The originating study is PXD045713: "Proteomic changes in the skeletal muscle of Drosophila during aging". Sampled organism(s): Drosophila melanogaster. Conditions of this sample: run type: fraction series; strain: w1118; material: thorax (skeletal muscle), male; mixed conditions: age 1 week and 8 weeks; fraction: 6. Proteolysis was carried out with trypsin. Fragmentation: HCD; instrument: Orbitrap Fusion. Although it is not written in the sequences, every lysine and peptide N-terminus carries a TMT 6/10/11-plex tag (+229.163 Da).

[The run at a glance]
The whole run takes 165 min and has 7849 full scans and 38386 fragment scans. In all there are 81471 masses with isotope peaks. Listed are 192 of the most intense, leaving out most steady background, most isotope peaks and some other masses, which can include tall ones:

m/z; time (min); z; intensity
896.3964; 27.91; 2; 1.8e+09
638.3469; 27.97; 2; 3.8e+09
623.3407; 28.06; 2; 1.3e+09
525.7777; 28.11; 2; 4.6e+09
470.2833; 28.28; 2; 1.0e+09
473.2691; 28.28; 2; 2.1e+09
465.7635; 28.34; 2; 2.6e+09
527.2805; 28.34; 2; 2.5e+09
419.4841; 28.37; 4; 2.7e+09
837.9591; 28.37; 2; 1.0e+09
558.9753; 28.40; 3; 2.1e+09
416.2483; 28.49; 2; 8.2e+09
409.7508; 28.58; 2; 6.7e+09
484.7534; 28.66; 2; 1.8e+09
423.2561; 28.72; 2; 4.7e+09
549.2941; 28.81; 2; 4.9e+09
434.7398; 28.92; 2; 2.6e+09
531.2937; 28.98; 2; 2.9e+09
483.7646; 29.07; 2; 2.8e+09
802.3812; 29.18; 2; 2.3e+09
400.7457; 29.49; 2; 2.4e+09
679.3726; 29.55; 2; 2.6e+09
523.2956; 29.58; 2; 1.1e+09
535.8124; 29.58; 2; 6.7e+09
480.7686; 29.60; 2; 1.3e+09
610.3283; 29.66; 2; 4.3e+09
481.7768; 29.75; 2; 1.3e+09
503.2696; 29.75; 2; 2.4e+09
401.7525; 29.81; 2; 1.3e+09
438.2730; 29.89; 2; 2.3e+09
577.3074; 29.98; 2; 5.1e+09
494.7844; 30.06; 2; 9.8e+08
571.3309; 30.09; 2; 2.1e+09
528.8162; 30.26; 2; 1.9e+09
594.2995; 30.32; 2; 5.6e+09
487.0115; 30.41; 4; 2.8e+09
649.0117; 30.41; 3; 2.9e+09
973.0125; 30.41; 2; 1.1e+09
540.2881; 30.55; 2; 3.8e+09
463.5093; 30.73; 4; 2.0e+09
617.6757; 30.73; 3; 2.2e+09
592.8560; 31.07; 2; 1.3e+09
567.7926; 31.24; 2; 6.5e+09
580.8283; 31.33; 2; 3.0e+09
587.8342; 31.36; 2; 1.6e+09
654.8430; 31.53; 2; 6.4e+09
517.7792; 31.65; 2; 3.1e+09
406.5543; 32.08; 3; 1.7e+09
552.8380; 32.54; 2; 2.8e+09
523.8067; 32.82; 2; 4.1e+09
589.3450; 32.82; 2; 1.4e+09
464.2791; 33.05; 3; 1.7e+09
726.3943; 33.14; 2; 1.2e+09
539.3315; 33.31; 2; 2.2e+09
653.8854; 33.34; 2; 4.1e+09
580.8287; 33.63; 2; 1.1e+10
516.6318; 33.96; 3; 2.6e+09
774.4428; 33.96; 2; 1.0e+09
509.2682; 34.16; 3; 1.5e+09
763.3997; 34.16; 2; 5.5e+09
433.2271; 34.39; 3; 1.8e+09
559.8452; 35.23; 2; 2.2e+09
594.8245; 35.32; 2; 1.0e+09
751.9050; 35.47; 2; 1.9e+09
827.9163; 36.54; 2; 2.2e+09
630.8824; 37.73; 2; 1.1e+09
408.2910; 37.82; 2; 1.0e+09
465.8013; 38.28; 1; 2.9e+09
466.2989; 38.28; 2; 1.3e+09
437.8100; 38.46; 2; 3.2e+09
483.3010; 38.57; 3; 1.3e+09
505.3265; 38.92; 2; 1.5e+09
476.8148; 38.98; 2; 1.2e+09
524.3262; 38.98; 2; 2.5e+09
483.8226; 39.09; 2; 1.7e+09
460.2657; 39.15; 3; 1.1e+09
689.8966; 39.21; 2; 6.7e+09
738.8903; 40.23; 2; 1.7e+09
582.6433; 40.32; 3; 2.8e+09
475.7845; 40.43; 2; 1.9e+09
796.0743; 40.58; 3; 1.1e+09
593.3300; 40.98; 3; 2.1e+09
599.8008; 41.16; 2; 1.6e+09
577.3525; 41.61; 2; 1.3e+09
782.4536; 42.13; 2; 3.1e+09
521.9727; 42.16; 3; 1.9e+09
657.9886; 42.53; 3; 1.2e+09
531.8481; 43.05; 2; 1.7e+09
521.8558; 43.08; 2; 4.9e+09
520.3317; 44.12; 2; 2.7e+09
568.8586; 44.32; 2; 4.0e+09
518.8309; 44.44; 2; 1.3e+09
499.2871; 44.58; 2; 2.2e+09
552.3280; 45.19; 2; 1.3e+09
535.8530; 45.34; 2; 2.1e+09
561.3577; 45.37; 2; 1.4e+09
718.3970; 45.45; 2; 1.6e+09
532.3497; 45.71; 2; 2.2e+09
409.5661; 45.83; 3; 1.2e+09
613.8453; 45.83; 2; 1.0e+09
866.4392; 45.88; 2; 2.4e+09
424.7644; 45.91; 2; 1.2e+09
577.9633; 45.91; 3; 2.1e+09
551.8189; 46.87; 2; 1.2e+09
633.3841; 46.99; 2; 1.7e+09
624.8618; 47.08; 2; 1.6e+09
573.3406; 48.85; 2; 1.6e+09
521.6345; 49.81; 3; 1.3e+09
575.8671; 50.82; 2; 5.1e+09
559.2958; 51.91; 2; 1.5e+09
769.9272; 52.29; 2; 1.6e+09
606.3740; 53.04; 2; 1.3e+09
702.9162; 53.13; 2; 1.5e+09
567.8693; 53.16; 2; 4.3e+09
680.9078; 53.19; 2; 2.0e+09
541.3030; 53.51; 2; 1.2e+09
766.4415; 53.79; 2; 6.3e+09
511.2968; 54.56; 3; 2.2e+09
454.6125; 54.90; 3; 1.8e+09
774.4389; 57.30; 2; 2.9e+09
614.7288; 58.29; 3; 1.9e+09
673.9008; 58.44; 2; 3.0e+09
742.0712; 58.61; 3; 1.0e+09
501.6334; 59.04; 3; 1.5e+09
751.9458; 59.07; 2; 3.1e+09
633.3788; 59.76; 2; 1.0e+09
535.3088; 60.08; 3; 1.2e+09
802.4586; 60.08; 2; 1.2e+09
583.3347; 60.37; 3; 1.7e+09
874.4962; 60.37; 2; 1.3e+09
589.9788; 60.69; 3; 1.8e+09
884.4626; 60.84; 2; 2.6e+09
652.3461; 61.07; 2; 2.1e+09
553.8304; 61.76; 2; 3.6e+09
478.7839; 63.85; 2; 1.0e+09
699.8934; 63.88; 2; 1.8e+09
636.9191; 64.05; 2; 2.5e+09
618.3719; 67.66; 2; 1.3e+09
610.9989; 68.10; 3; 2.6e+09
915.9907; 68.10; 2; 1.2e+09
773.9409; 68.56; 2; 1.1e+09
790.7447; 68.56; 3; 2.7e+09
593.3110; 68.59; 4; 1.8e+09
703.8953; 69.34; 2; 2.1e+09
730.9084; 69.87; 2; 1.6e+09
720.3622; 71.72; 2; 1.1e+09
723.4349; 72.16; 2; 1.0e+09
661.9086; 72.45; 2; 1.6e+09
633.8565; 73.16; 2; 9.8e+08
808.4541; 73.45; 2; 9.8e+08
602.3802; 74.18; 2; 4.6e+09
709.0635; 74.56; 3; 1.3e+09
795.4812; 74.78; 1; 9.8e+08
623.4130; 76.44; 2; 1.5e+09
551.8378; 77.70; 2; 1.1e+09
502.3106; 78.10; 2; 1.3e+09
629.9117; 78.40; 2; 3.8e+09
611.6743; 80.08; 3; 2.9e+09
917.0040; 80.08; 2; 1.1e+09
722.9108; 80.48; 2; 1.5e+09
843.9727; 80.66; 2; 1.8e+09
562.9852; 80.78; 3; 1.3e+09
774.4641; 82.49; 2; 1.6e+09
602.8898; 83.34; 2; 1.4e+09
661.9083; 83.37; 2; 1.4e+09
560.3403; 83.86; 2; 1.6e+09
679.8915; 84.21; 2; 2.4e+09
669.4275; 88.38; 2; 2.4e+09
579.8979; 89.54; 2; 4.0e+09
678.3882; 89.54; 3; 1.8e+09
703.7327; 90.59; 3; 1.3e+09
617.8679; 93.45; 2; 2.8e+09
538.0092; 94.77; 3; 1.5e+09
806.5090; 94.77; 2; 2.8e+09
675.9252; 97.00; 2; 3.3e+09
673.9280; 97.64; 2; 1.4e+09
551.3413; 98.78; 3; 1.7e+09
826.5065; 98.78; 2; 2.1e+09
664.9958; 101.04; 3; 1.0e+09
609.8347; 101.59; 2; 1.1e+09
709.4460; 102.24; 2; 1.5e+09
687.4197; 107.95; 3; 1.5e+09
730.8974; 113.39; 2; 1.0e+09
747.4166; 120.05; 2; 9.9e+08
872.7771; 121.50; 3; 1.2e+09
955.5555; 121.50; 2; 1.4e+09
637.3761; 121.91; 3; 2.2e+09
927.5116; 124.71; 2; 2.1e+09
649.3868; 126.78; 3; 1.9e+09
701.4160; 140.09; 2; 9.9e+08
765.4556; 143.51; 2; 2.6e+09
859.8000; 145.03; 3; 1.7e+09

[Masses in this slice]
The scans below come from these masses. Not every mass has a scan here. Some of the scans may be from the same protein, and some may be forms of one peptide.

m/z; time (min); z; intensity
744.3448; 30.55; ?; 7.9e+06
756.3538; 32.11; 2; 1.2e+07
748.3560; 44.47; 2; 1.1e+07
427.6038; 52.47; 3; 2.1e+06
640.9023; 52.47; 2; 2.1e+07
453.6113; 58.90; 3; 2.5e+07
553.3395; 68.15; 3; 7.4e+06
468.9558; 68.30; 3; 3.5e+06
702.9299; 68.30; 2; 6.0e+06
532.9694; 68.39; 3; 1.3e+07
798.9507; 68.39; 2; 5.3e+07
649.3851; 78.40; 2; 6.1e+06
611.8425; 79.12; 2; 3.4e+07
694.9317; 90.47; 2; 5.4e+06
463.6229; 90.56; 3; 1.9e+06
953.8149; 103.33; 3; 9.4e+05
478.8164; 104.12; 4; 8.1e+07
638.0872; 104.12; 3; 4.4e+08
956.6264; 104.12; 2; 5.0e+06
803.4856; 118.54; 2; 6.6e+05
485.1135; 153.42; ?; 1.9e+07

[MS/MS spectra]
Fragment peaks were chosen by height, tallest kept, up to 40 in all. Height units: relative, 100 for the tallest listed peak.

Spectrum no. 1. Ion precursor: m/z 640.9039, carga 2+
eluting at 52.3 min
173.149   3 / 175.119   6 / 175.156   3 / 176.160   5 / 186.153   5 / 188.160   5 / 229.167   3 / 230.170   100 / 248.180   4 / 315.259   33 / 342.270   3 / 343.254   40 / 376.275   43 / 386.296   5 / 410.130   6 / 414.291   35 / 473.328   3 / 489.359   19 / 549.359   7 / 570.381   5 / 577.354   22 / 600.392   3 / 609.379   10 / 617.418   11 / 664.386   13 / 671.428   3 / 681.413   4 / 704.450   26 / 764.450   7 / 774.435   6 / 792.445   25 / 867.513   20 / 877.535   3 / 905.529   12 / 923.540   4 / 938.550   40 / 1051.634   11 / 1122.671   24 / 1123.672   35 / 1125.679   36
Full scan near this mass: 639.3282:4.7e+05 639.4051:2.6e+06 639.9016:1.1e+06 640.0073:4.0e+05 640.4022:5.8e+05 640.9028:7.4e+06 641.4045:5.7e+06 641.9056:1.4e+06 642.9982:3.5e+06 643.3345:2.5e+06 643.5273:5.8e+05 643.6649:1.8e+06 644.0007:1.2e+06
Best hit: IAYSQIK (prob. 0.99)
Protein: EG:100G10.7 protein (Spg7, O76867)
Matched peaks:
* 230.170 = whole tag
* 315.259 = a1
* 343.254 = b1
* 376.275 = y1
* 386.296 = a2
* 414.291 = b2
* 489.359 = y2
* 549.359 = a3
* 577.354 = b3
* 600.392 = y3-NH3
* 617.418 = y3
* 664.386 = b4
* 704.450 = y4
* 764.450 = a5
* 774.435 = b5-H2O
* 792.445 = b5
* 867.513 = y5
* 877.535 = a6
* 905.529 = b6
* 938.550 = y6

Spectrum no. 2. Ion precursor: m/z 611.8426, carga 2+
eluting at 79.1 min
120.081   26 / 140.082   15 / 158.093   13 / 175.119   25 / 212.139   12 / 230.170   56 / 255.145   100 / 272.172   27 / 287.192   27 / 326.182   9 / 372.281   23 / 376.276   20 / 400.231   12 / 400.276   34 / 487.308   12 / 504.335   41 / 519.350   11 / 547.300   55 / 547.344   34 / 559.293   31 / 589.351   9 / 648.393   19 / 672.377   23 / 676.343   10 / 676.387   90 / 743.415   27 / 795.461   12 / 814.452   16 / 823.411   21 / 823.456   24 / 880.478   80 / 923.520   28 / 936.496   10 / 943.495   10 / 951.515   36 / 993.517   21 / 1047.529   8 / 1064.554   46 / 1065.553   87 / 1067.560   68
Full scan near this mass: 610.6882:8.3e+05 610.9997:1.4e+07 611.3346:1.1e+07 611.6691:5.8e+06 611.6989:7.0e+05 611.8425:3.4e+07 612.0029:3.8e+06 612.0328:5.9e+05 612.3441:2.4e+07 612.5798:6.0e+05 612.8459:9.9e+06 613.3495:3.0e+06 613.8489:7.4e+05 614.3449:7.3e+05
Best hit: GLFEFGAPR (prob. 0.99)
Protein: GH15104p1 (Dmel\CG42307, B7Z0C9)
Matched peaks:
* 120.081 = imm(F)
* 158.093 = y1-NH3
* 175.119 = y1
* 230.170 = whole tag
* 255.145 = y2-NH3
* 272.172 = y2
* 287.192 = b1
* 326.182 = y3-NH3
* 372.281 = a2
* 400.231 = y4
* 400.276 = b2
* 519.350 = a3
* 547.300 = y5
* 547.344 = b3
* 648.393 = a4
* 676.343 = y6
* 676.387 = b4
* 795.461 = a5
* 823.411 = y7
* 823.456 = b5
* 880.478 = b6
* 923.520 = a7
* 936.496 = y8
* 951.515 = b7
Another precursor seems to contribute: VDDLAAELDASQK/3 at m/z 611.67, with y1 376.276, y2 504.335, b3 559.293, b4 672.377, b5 743.415, b6 814.452, b7 943.495

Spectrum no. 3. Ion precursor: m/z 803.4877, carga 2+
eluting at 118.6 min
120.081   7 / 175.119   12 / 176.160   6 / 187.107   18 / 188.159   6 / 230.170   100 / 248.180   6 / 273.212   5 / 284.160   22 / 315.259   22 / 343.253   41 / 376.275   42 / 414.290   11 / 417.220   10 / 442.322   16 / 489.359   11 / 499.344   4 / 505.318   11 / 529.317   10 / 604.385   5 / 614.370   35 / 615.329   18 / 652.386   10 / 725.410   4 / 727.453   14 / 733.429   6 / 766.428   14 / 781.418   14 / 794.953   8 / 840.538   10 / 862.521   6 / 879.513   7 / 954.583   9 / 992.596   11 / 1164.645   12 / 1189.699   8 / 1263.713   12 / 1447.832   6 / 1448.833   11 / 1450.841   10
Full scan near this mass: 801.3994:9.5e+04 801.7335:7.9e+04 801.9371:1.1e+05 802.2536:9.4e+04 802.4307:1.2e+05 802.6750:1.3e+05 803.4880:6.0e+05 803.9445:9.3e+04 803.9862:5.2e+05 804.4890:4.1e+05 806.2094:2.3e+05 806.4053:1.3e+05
Best hit: IVGDLLNFEK (prob. 0.99)
Protein: DUF229 domain containing protein (gi21430910, Q86BL8)
Matched peaks:
* 120.081 = imm(F)
* 230.170 = whole tag
* 315.259 = a1
* 343.253 = b1
* 376.275 = y1
* 442.322 = b2
* 499.344 = b3
* 505.318 = y2
* 614.370 = b4
* 652.386 = y3
* 727.453 = b5
* 766.428 = y4
* 840.538 = b6
* 879.513 = y5
* 954.583 = b7
* 992.596 = y6
* 1164.645 = y8
* 1263.713 = y9

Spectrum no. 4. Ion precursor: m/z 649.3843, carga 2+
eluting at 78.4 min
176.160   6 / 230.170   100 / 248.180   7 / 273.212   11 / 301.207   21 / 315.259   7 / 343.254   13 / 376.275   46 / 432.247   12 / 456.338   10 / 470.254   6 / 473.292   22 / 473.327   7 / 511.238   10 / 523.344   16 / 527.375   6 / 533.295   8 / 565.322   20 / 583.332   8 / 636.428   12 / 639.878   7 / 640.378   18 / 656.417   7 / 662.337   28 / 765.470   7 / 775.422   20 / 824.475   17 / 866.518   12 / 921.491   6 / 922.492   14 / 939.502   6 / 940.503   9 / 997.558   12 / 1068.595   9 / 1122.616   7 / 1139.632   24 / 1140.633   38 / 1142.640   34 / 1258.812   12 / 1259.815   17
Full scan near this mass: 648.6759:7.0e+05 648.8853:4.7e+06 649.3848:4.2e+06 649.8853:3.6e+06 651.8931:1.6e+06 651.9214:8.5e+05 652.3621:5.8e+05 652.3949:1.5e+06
Best hit: AMTELFK (prob. 0.99)
Protein: FMRFamide-related peptides (FMRFa, P10552)
Matched peaks:
* 230.170 = whole tag
* 273.212 = a1
* 301.207 = b1
* 376.275 = y1
* 432.247 = b2
* 523.344 = y2
* 533.295 = b3
* 636.428 = y3
* 640.378 = p-H2O^2
* 662.337 = b4
* 765.470 = y4
* 775.422 = b5
* 866.518 = y5
* 922.492 = b6
* 997.558 = y6

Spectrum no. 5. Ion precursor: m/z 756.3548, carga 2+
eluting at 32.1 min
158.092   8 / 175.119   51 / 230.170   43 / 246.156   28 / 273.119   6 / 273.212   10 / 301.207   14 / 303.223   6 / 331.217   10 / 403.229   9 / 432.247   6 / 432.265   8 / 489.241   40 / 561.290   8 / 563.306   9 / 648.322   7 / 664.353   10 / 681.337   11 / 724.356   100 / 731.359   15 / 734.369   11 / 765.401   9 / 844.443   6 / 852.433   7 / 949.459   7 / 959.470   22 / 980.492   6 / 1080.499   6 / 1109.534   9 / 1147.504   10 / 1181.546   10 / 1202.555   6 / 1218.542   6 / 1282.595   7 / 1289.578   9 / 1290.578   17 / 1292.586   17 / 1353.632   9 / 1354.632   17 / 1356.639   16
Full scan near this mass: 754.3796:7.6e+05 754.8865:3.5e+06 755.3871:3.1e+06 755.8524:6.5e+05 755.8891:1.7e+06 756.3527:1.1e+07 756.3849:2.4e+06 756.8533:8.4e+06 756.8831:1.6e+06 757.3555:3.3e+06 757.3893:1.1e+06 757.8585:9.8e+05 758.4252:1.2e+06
Best hit: AMESM[+15.9949]IDNEAR (prob. 0.99)
Protein: EG:100G10.7 protein (Spg7, O76867)
Matched peaks:
* 158.092 = y1-NH3
* 175.119 = y1
* 230.170 = whole tag
* 246.156 = y2
* 273.212 = a1
* 301.207 = b1
* 432.247 = b2
* 489.241 = y4
* 561.290 = b3
* 648.322 = b4
* 724.356 = p-CH4SO^2
* 731.359 = b5-CH4SO
* 844.443 = b6-CH4SO
* 959.470 = b7-CH4SO
* 1147.504 = y10-CH4SO
* 1202.555 = b9-CH4SO
Another precursor seems to contribute: TTMTTSQELDR/2 at m/z 756.39, with y3 403.229, b2 432.265, b3 563.306, b4 664.353, b5 765.401, b6 852.433, y8 949.459, b7 980.492, y9 1080.499, b8 1109.534, y10 1181.546

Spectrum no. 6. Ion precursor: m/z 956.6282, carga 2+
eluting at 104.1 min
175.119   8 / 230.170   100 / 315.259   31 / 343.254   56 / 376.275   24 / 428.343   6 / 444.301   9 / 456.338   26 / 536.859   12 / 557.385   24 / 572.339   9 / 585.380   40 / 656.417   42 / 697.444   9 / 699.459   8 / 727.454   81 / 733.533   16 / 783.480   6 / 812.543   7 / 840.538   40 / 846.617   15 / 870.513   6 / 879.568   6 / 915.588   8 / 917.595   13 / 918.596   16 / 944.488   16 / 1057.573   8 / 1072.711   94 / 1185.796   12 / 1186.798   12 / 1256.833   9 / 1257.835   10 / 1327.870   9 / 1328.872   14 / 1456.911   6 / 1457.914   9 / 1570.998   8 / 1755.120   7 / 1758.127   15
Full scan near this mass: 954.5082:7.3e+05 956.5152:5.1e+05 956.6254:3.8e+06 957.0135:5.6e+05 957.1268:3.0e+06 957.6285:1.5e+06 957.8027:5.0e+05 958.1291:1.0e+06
Best hit: LLEAAIPELKK (prob. 0.99)
Protein: Malate dehydrogenase, mitochondrial (Mdh2, Q9VEB1)
Matched peaks:
* 230.170 = whole tag
* 315.259 = a1
* 343.254 = b1
* 376.275 = y1
* 428.343 = a2
* 456.338 = b2
* 536.859 = y5^2
* 557.385 = a3
* 585.380 = b3
* 656.417 = b4
* 697.444 = PELK internal
* 699.459 = a5
* 727.454 = b5
* 733.533 = y2
* 812.543 = a6
* 840.538 = b6
* 846.617 = y3
* 1072.711 = y5
* 1185.796 = y6
* 1186.798 = y6 iso1
* 1256.833 = y7
* 1257.835 = y7 iso1
* 1327.870 = y8
* 1328.872 = y8 iso1
* 1456.911 = y9
* 1457.914 = y9 iso1

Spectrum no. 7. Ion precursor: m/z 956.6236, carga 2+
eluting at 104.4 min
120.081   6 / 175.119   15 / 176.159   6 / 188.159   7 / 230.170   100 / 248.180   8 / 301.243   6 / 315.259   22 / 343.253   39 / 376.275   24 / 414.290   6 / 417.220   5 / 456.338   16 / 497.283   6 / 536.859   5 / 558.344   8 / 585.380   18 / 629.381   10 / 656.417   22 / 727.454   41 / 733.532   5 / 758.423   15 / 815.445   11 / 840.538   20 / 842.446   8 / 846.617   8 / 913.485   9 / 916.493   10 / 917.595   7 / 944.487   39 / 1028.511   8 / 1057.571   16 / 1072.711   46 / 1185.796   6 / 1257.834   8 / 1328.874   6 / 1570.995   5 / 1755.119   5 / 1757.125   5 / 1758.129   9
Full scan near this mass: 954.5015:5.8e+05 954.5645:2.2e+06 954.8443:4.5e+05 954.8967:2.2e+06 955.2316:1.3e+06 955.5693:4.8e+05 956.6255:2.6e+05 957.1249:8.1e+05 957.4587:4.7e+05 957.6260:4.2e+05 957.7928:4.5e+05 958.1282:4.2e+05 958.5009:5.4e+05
The same precursor as scan 6 and at about the same time. Shared peaks include scan 6's b5, b6, y1, y2, y3, y5, y5^2 and y6.
Best hit: LLEAAIPELKK (prob. 0.99)
Protein: Malate dehydrogenase, mitochondrial (Mdh2, Q9VEB1)
Matched peaks:
* 230.170 = whole tag
* 315.259 = a1
* 343.253 = b1
* 376.275 = y1
* 456.338 = b2
* 536.859 = y5^2
* 585.380 = b3
* 656.417 = b4
* 727.454 = b5
* 733.532 = y2
* 840.538 = b6
* 846.617 = y3
* 1072.711 = y5
* 1185.796 = y6
Another precursor seems to contribute: LTNAEGELLEDDTFDATQM[+15.9949]LNQR/3 at m/z 957.13, with y1 175.119, y3 417.220, b3 558.344, b4 629.381, b5 758.423, b6 815.445, b7 944.487, b8 1057.571

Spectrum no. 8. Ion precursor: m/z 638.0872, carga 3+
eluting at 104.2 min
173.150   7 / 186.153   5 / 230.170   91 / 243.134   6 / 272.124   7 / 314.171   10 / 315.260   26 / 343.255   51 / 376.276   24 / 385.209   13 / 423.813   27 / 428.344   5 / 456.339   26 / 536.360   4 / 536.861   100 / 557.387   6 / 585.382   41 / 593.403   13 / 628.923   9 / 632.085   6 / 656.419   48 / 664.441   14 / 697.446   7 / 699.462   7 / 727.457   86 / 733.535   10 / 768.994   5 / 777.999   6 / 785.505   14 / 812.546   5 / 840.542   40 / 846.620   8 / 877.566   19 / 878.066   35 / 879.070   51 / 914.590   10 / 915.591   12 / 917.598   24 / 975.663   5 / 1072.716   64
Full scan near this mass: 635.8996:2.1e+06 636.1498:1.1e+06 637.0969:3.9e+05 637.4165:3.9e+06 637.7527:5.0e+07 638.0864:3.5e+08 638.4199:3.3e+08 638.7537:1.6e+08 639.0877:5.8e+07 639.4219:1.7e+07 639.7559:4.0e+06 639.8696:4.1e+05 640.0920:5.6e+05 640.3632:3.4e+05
The same neutral mass as scan 6, at another charge and at about the same time. Shared peaks include scan 6's b4, b5, b6, y1, y2, y3, y5 and y5^2.
Best hit: LLEAAIPELKK (prob. 0.99)
Protein: Malate dehydrogenase, mitochondrial (Mdh2, Q9VEB1)
Matched peaks:
* 230.170 = whole tag
* 243.134 = LE internal
* 272.124 = EAA internal
* 314.171 = LEA internal
* 315.260 = a1
* 343.255 = b1
* 376.276 = y1
* 385.209 = LEAA internal
* 423.813 = y3^2
* 428.344 = a2
* 456.339 = b2
* 536.861 = y5^2
* 557.387 = a3
* 585.382 = b3
* 593.403 = y6^2
* 628.923 = y7^2
* 632.085 = p-H2O^3
* 656.419 = b4
* 664.441 = y8^2
* 697.446 = PELK internal
* 699.462 = a5
* 727.457 = b5
* 733.535 = y2
* 768.994 = b10^2
* 785.505 = y10^2
* 812.546 = a6
* 840.542 = b6
* 846.620 = y3
* 975.663 = y4
* 1072.716 = y5

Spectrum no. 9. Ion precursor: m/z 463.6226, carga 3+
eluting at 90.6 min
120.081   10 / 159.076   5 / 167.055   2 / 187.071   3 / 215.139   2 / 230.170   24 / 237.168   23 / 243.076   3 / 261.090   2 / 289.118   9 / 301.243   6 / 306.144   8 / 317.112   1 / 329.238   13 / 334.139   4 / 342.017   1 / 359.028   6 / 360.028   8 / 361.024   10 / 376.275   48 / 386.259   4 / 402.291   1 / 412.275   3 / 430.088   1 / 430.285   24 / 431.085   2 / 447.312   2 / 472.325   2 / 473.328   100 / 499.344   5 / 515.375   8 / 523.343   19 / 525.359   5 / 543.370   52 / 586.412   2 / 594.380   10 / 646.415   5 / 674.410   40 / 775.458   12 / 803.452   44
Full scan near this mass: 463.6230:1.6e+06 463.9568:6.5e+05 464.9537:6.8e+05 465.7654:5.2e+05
Best hit: VTLMEIPK (prob. 0.99)
Protein: Eukaryotic translation initiation factor 3 subunit B (eIF3b, Q0E940)
Matched peaks:
* 215.139 = TL internal
* 230.170 = whole tag
* 237.168 = y2^2
* 261.090 = ME internal
* 301.243 = a1
* 329.238 = b1
* 376.275 = y1
* 402.291 = a2
* 412.275 = b2-H2O
* 430.285 = b2
* 473.328 = y2
* 515.375 = a3
* 525.359 = b3-H2O
* 543.370 = b3
* 586.412 = y3
* 646.415 = a4
* 674.410 = b4
* 775.458 = a5
* 803.452 = b5

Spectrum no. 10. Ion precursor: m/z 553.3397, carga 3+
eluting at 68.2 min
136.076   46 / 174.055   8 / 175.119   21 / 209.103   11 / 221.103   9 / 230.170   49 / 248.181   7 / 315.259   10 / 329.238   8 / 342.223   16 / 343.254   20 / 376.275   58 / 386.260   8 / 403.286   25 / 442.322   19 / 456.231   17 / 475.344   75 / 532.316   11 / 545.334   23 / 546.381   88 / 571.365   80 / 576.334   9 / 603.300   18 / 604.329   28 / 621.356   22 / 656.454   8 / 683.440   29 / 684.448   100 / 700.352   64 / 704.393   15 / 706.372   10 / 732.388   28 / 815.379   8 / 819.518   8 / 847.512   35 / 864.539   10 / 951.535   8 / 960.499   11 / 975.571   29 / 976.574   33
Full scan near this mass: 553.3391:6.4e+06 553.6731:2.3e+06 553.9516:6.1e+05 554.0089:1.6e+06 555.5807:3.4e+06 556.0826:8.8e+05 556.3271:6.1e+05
Best hit: IVELYQHAVK (prob. 0.99)
Protein: Phagocyte signaling-impaired protein (psidin, Q9VDQ7)
Matched peaks:
* 136.076 = imm(Y)
* 209.103 = HA internal
* 230.170 = whole tag
* 315.259 = a1
* 342.223 = y4^2
* 343.254 = b1
* 376.275 = y1
* 442.322 = b2
* 475.344 = y2
* 546.381 = y3
* 571.365 = b3
* 656.454 = a4
* 683.440 = y4
* 684.448 = b4
* 819.518 = a5
* 847.512 = b5
* 975.571 = b6
* 976.574 = b6 iso1

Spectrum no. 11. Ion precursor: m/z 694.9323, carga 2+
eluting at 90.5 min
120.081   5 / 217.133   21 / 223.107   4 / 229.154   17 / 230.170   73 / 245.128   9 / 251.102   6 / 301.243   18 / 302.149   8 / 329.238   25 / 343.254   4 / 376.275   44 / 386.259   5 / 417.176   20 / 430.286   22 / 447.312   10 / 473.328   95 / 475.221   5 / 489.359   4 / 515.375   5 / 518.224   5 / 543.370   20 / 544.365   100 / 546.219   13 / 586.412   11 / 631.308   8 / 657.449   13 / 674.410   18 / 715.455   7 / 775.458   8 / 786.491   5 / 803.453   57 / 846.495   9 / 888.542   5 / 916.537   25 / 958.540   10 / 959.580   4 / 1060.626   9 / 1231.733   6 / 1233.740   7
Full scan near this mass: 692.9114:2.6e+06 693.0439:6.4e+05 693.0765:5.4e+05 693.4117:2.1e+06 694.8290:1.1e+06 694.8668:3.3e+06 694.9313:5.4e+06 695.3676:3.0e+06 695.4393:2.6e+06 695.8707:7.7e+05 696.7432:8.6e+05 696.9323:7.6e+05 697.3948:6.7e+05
The same neutral mass as scan 9, in a different charge state and at about the same time. Shared peaks include scan 9's b1, b2, b3, b4, b5, y1, y2 and y3.
Best hit: VTLMEIPK (prob. 0.99)
Protein: Eukaryotic translation initiation factor 3 subunit B (eIF3b, Q0E940)
Matched peaks:
* 230.170 = whole tag
* 301.243 = a1
* 329.238 = b1
* 376.275 = y1
* 430.286 = b2
* 473.328 = y2
* 475.221 = TLME internal
* 515.375 = a3
* 543.370 = b3
* 586.412 = y3
* 674.410 = b4
* 715.455 = y4
* 775.458 = a5
* 803.453 = b5
* 846.495 = y5
* 888.542 = a6
* 916.537 = b6
* 959.580 = y6
* 1060.626 = y7

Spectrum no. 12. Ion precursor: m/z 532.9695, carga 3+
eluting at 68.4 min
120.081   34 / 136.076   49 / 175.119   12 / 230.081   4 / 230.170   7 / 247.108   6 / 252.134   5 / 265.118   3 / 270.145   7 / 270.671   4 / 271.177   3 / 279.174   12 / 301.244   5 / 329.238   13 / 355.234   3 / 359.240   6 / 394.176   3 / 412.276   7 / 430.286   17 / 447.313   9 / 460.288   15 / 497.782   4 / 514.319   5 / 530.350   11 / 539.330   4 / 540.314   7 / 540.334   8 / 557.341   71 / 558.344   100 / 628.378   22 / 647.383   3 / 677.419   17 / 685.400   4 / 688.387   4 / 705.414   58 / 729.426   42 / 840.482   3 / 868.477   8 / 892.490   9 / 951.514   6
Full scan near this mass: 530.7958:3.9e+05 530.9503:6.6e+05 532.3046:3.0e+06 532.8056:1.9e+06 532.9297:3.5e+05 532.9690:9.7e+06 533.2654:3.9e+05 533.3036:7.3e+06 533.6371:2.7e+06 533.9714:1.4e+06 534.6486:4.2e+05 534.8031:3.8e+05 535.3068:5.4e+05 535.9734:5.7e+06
Best hit: VTQFYTAPTAIR (prob. 0.99)
Protein: Acetyl-coenzyme A synthetase (AcCoAS, Q9VP61)
Matched peaks:
* 120.081 = imm(F)
* 136.076 = imm(Y)
* 175.119 = y1
* 230.170 = whole tag
* 247.108 = YT-H2O internal
* 252.134 = TAP-H2O internal
* 265.118 = YT internal
* 270.145 = TAP internal
* 271.177 = y2-NH3
* 279.174 = y5^2
* 301.244 = a1
* 329.238 = b1
* 359.240 = y3
* 412.276 = b2-H2O
* 430.286 = b2
* 460.288 = y4
* 530.350 = a3
* 539.330 = y5-H2O
* 540.314 = y5-NH3
* 540.334 = b3-H2O
* 557.341 = y5
* 558.344 = b3
* 628.378 = y6
* 677.419 = a4
* 688.387 = b4-NH3
* 705.414 = b4
* 729.426 = y7
* 840.482 = a5
* 868.477 = b5
* 892.490 = y8
* 951.514 = b6-H2O

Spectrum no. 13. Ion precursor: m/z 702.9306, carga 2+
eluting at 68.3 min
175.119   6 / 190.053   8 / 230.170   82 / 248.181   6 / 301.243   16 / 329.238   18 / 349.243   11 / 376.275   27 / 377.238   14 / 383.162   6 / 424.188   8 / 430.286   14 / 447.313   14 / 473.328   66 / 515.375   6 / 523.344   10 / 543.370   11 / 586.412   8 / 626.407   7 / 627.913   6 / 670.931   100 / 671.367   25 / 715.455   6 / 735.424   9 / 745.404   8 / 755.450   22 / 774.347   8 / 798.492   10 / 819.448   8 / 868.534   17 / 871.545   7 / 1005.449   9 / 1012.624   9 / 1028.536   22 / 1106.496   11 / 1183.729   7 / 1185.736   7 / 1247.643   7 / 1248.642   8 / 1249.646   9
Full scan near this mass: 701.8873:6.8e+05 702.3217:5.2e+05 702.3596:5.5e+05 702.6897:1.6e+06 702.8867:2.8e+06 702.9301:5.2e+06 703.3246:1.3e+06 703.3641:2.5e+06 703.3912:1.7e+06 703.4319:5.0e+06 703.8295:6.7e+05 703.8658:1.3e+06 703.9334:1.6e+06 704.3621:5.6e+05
Compared with scan 11, this peptide measures about 16.00 Da heavier. The peaks in common include that scan's b1, b2, b3, y1, y2, y3 and y4. Moved by the same mass: scan 11's b5 to 819.448.
Best hit: VTLM[+15.9949]EIPK (prob. 0.99)
Protein: Eukaryotic translation initiation factor 3 subunit B (eIF3b, Q0E940)
Matched peaks:
* 230.170 = whole tag
* 301.243 = a1
* 329.238 = b1
* 376.275 = y1
* 430.286 = b2
* 473.328 = y2
* 515.375 = a3
* 543.370 = b3
* 586.412 = y3
* 626.407 = b4-CH4SO
* 670.931 = p-CH4SO^2
* 715.455 = y4
* 755.450 = b5-CH4SO
* 798.492 = y5-CH4SO
* 819.448 = b5
* 868.534 = b6-CH4SO
* 1012.624 = y7-CH4SO

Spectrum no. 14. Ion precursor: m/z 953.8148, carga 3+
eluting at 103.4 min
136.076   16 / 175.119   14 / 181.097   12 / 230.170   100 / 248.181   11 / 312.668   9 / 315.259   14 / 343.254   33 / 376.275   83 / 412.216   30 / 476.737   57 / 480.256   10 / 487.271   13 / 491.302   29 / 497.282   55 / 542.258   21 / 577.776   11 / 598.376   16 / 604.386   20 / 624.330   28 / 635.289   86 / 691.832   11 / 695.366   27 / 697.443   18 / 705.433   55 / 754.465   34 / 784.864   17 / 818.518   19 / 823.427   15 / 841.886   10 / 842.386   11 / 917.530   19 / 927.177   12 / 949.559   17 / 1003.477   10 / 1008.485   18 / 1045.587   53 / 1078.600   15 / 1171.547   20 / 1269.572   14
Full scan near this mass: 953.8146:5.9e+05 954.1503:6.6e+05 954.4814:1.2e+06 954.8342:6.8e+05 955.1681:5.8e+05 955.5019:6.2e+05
Best hit: EQHAQEMADLADNVEMITLDK (prob. 0.99)
Protein: Dynactin subunit 1 (DCTN1-p150, P13496)
Matched peaks:
* 230.170 = whole tag
* 312.668 = b3^2
* 376.275 = y1
* 412.216 = b5^2
* 476.737 = b6^2
* 487.271 = b2
* 491.302 = y2
* 542.258 = b7^2
* 577.776 = b8^2
* 604.386 = y3
* 624.330 = b3
* 635.289 = b9^2
* 691.832 = b10^2
* 695.366 = b4
* 705.433 = y4
* 784.864 = b12^2
* 818.518 = y5
* 823.427 = b5
* 841.886 = b13^2
* 842.386 = b13^2 iso1
* 949.559 = y6
* 1078.600 = y7
* 1269.572 = b9

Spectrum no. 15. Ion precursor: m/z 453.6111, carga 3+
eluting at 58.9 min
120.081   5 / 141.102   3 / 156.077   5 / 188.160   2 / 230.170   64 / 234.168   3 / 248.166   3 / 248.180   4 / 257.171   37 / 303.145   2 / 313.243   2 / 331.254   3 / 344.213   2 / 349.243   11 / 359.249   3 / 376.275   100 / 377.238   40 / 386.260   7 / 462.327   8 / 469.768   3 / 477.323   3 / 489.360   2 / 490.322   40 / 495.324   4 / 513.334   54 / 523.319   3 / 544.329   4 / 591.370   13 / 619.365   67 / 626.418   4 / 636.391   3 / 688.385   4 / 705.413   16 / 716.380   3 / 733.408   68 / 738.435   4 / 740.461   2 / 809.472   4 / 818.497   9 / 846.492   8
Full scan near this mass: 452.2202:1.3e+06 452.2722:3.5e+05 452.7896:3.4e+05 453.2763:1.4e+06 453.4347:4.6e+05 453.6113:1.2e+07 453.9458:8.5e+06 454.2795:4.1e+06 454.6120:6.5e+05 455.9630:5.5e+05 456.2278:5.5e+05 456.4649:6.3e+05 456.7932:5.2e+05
Best hit: FELNIHK (prob. 0.95)
Protein: LD13895p (velo, Q9VRY4)
Matched peaks:
* 120.081 = imm(F)
* 230.170 = whole tag
* 257.171 = y2^2
* 349.243 = a1
* 359.249 = y1-NH3
* 376.275 = y1
* 377.238 = b1
* 495.324 = y2-H2O
* 513.334 = y2
* 591.370 = a3
* 619.365 = b3
* 626.418 = y3
* 705.413 = a4
* 716.380 = b4-NH3
* 733.408 = b4
* 740.461 = y4
* 818.497 = a5
* 846.492 = b5

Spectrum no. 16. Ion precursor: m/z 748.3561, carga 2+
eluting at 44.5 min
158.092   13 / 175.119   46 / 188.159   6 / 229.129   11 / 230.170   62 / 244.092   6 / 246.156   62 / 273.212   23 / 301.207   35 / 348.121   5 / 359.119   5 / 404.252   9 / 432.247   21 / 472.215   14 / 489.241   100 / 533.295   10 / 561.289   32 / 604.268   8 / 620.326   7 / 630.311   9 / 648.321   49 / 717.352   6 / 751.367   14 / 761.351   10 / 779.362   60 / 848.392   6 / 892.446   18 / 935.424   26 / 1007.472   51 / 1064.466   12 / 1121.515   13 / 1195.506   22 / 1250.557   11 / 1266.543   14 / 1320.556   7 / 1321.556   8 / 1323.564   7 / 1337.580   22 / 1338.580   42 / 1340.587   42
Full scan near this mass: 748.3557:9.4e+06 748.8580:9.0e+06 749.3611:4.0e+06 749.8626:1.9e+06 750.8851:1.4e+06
Against scan 5, this peptide measures about 16.00 Da lighter. The peaks in common include that scan's b1, b2, b3, b4, y1, y2 and y4.
Best hit: AMESMIDNEAR (prob. 0.99)
Protein: EG:100G10.7 protein (Spg7, O76867)
Matched peaks:
* 158.092 = y1-NH3
* 175.119 = y1
* 229.129 = y2-NH3
* 230.170 = whole tag
* 244.092 = NE internal
* 246.156 = y2
* 273.212 = a1
* 301.207 = b1
* 348.121 = MES internal
* 359.119 = DNE internal
* 404.252 = a2
* 432.247 = b2
* 472.215 = y4-NH3
* 489.241 = y4
* 533.295 = a3
* 561.289 = b3
* 604.268 = y5
* 620.326 = a4
* 630.311 = b4-H2O
* 648.321 = b4
* 717.352 = y6
* 751.367 = a5
* 761.351 = b5-H2O
* 779.362 = b5
* 848.392 = y7
* 892.446 = b6
* 935.424 = y8
* 1007.472 = b7
* 1064.466 = y9
* 1121.515 = b8
* 1195.506 = y10
* 1250.557 = b9

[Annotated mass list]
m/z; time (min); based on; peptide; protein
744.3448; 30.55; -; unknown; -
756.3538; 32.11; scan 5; AMESM[+15.9949]IDNEAR; Spg7
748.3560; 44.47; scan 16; AMESMIDNEAR; Spg7
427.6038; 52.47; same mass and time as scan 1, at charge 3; IAYSQIK; Spg7
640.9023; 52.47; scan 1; IAYSQIK; Spg7
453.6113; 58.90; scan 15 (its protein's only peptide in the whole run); FELNIHK; velo (rests on one peptide)
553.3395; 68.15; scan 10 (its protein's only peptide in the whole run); IVELYQHAVK; psidin (rests on one peptide)
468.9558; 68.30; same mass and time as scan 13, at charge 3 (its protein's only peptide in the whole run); VTLM[+15.9949]EIPK; eIF3b (rests on one peptide)
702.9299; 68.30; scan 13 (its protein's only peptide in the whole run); VTLM[+15.9949]EIPK; eIF3b (rests on one peptide)
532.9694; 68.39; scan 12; VTQFYTAPTAIR; AcCoAS
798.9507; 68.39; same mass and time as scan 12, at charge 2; VTQFYTAPTAIR; AcCoAS
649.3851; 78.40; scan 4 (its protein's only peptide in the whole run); AMTELFK; FMRFa (rests on one peptide)
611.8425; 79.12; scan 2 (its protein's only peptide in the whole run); GLFEFGAPR; GH15104p1 (B7Z0C9) (rests on one peptide)
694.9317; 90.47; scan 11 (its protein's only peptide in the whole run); VTLMEIPK; eIF3b (rests on one peptide)
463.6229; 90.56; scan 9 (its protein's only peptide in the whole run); VTLMEIPK; eIF3b (rests on one peptide)
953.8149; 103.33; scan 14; EQHAQEMADLADNVEMITLDK; DCTN1-p150
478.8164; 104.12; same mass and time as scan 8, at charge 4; LLEAAIPELKK; Mdh2
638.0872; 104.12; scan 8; LLEAAIPELKK; Mdh2
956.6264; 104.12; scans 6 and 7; LLEAAIPELKK; Mdh2
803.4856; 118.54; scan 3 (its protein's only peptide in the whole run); IVGDLLNFEK; DUF229 domain containing protein (Q86BL8) (rests on one peptide)
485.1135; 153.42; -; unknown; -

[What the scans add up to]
- Scans 1, 5 and 16: 2 peptides of EG:100G10.7 protein (Spg7, O76867). These scans cover residues 691-697 and 733-743 of its 819 residues.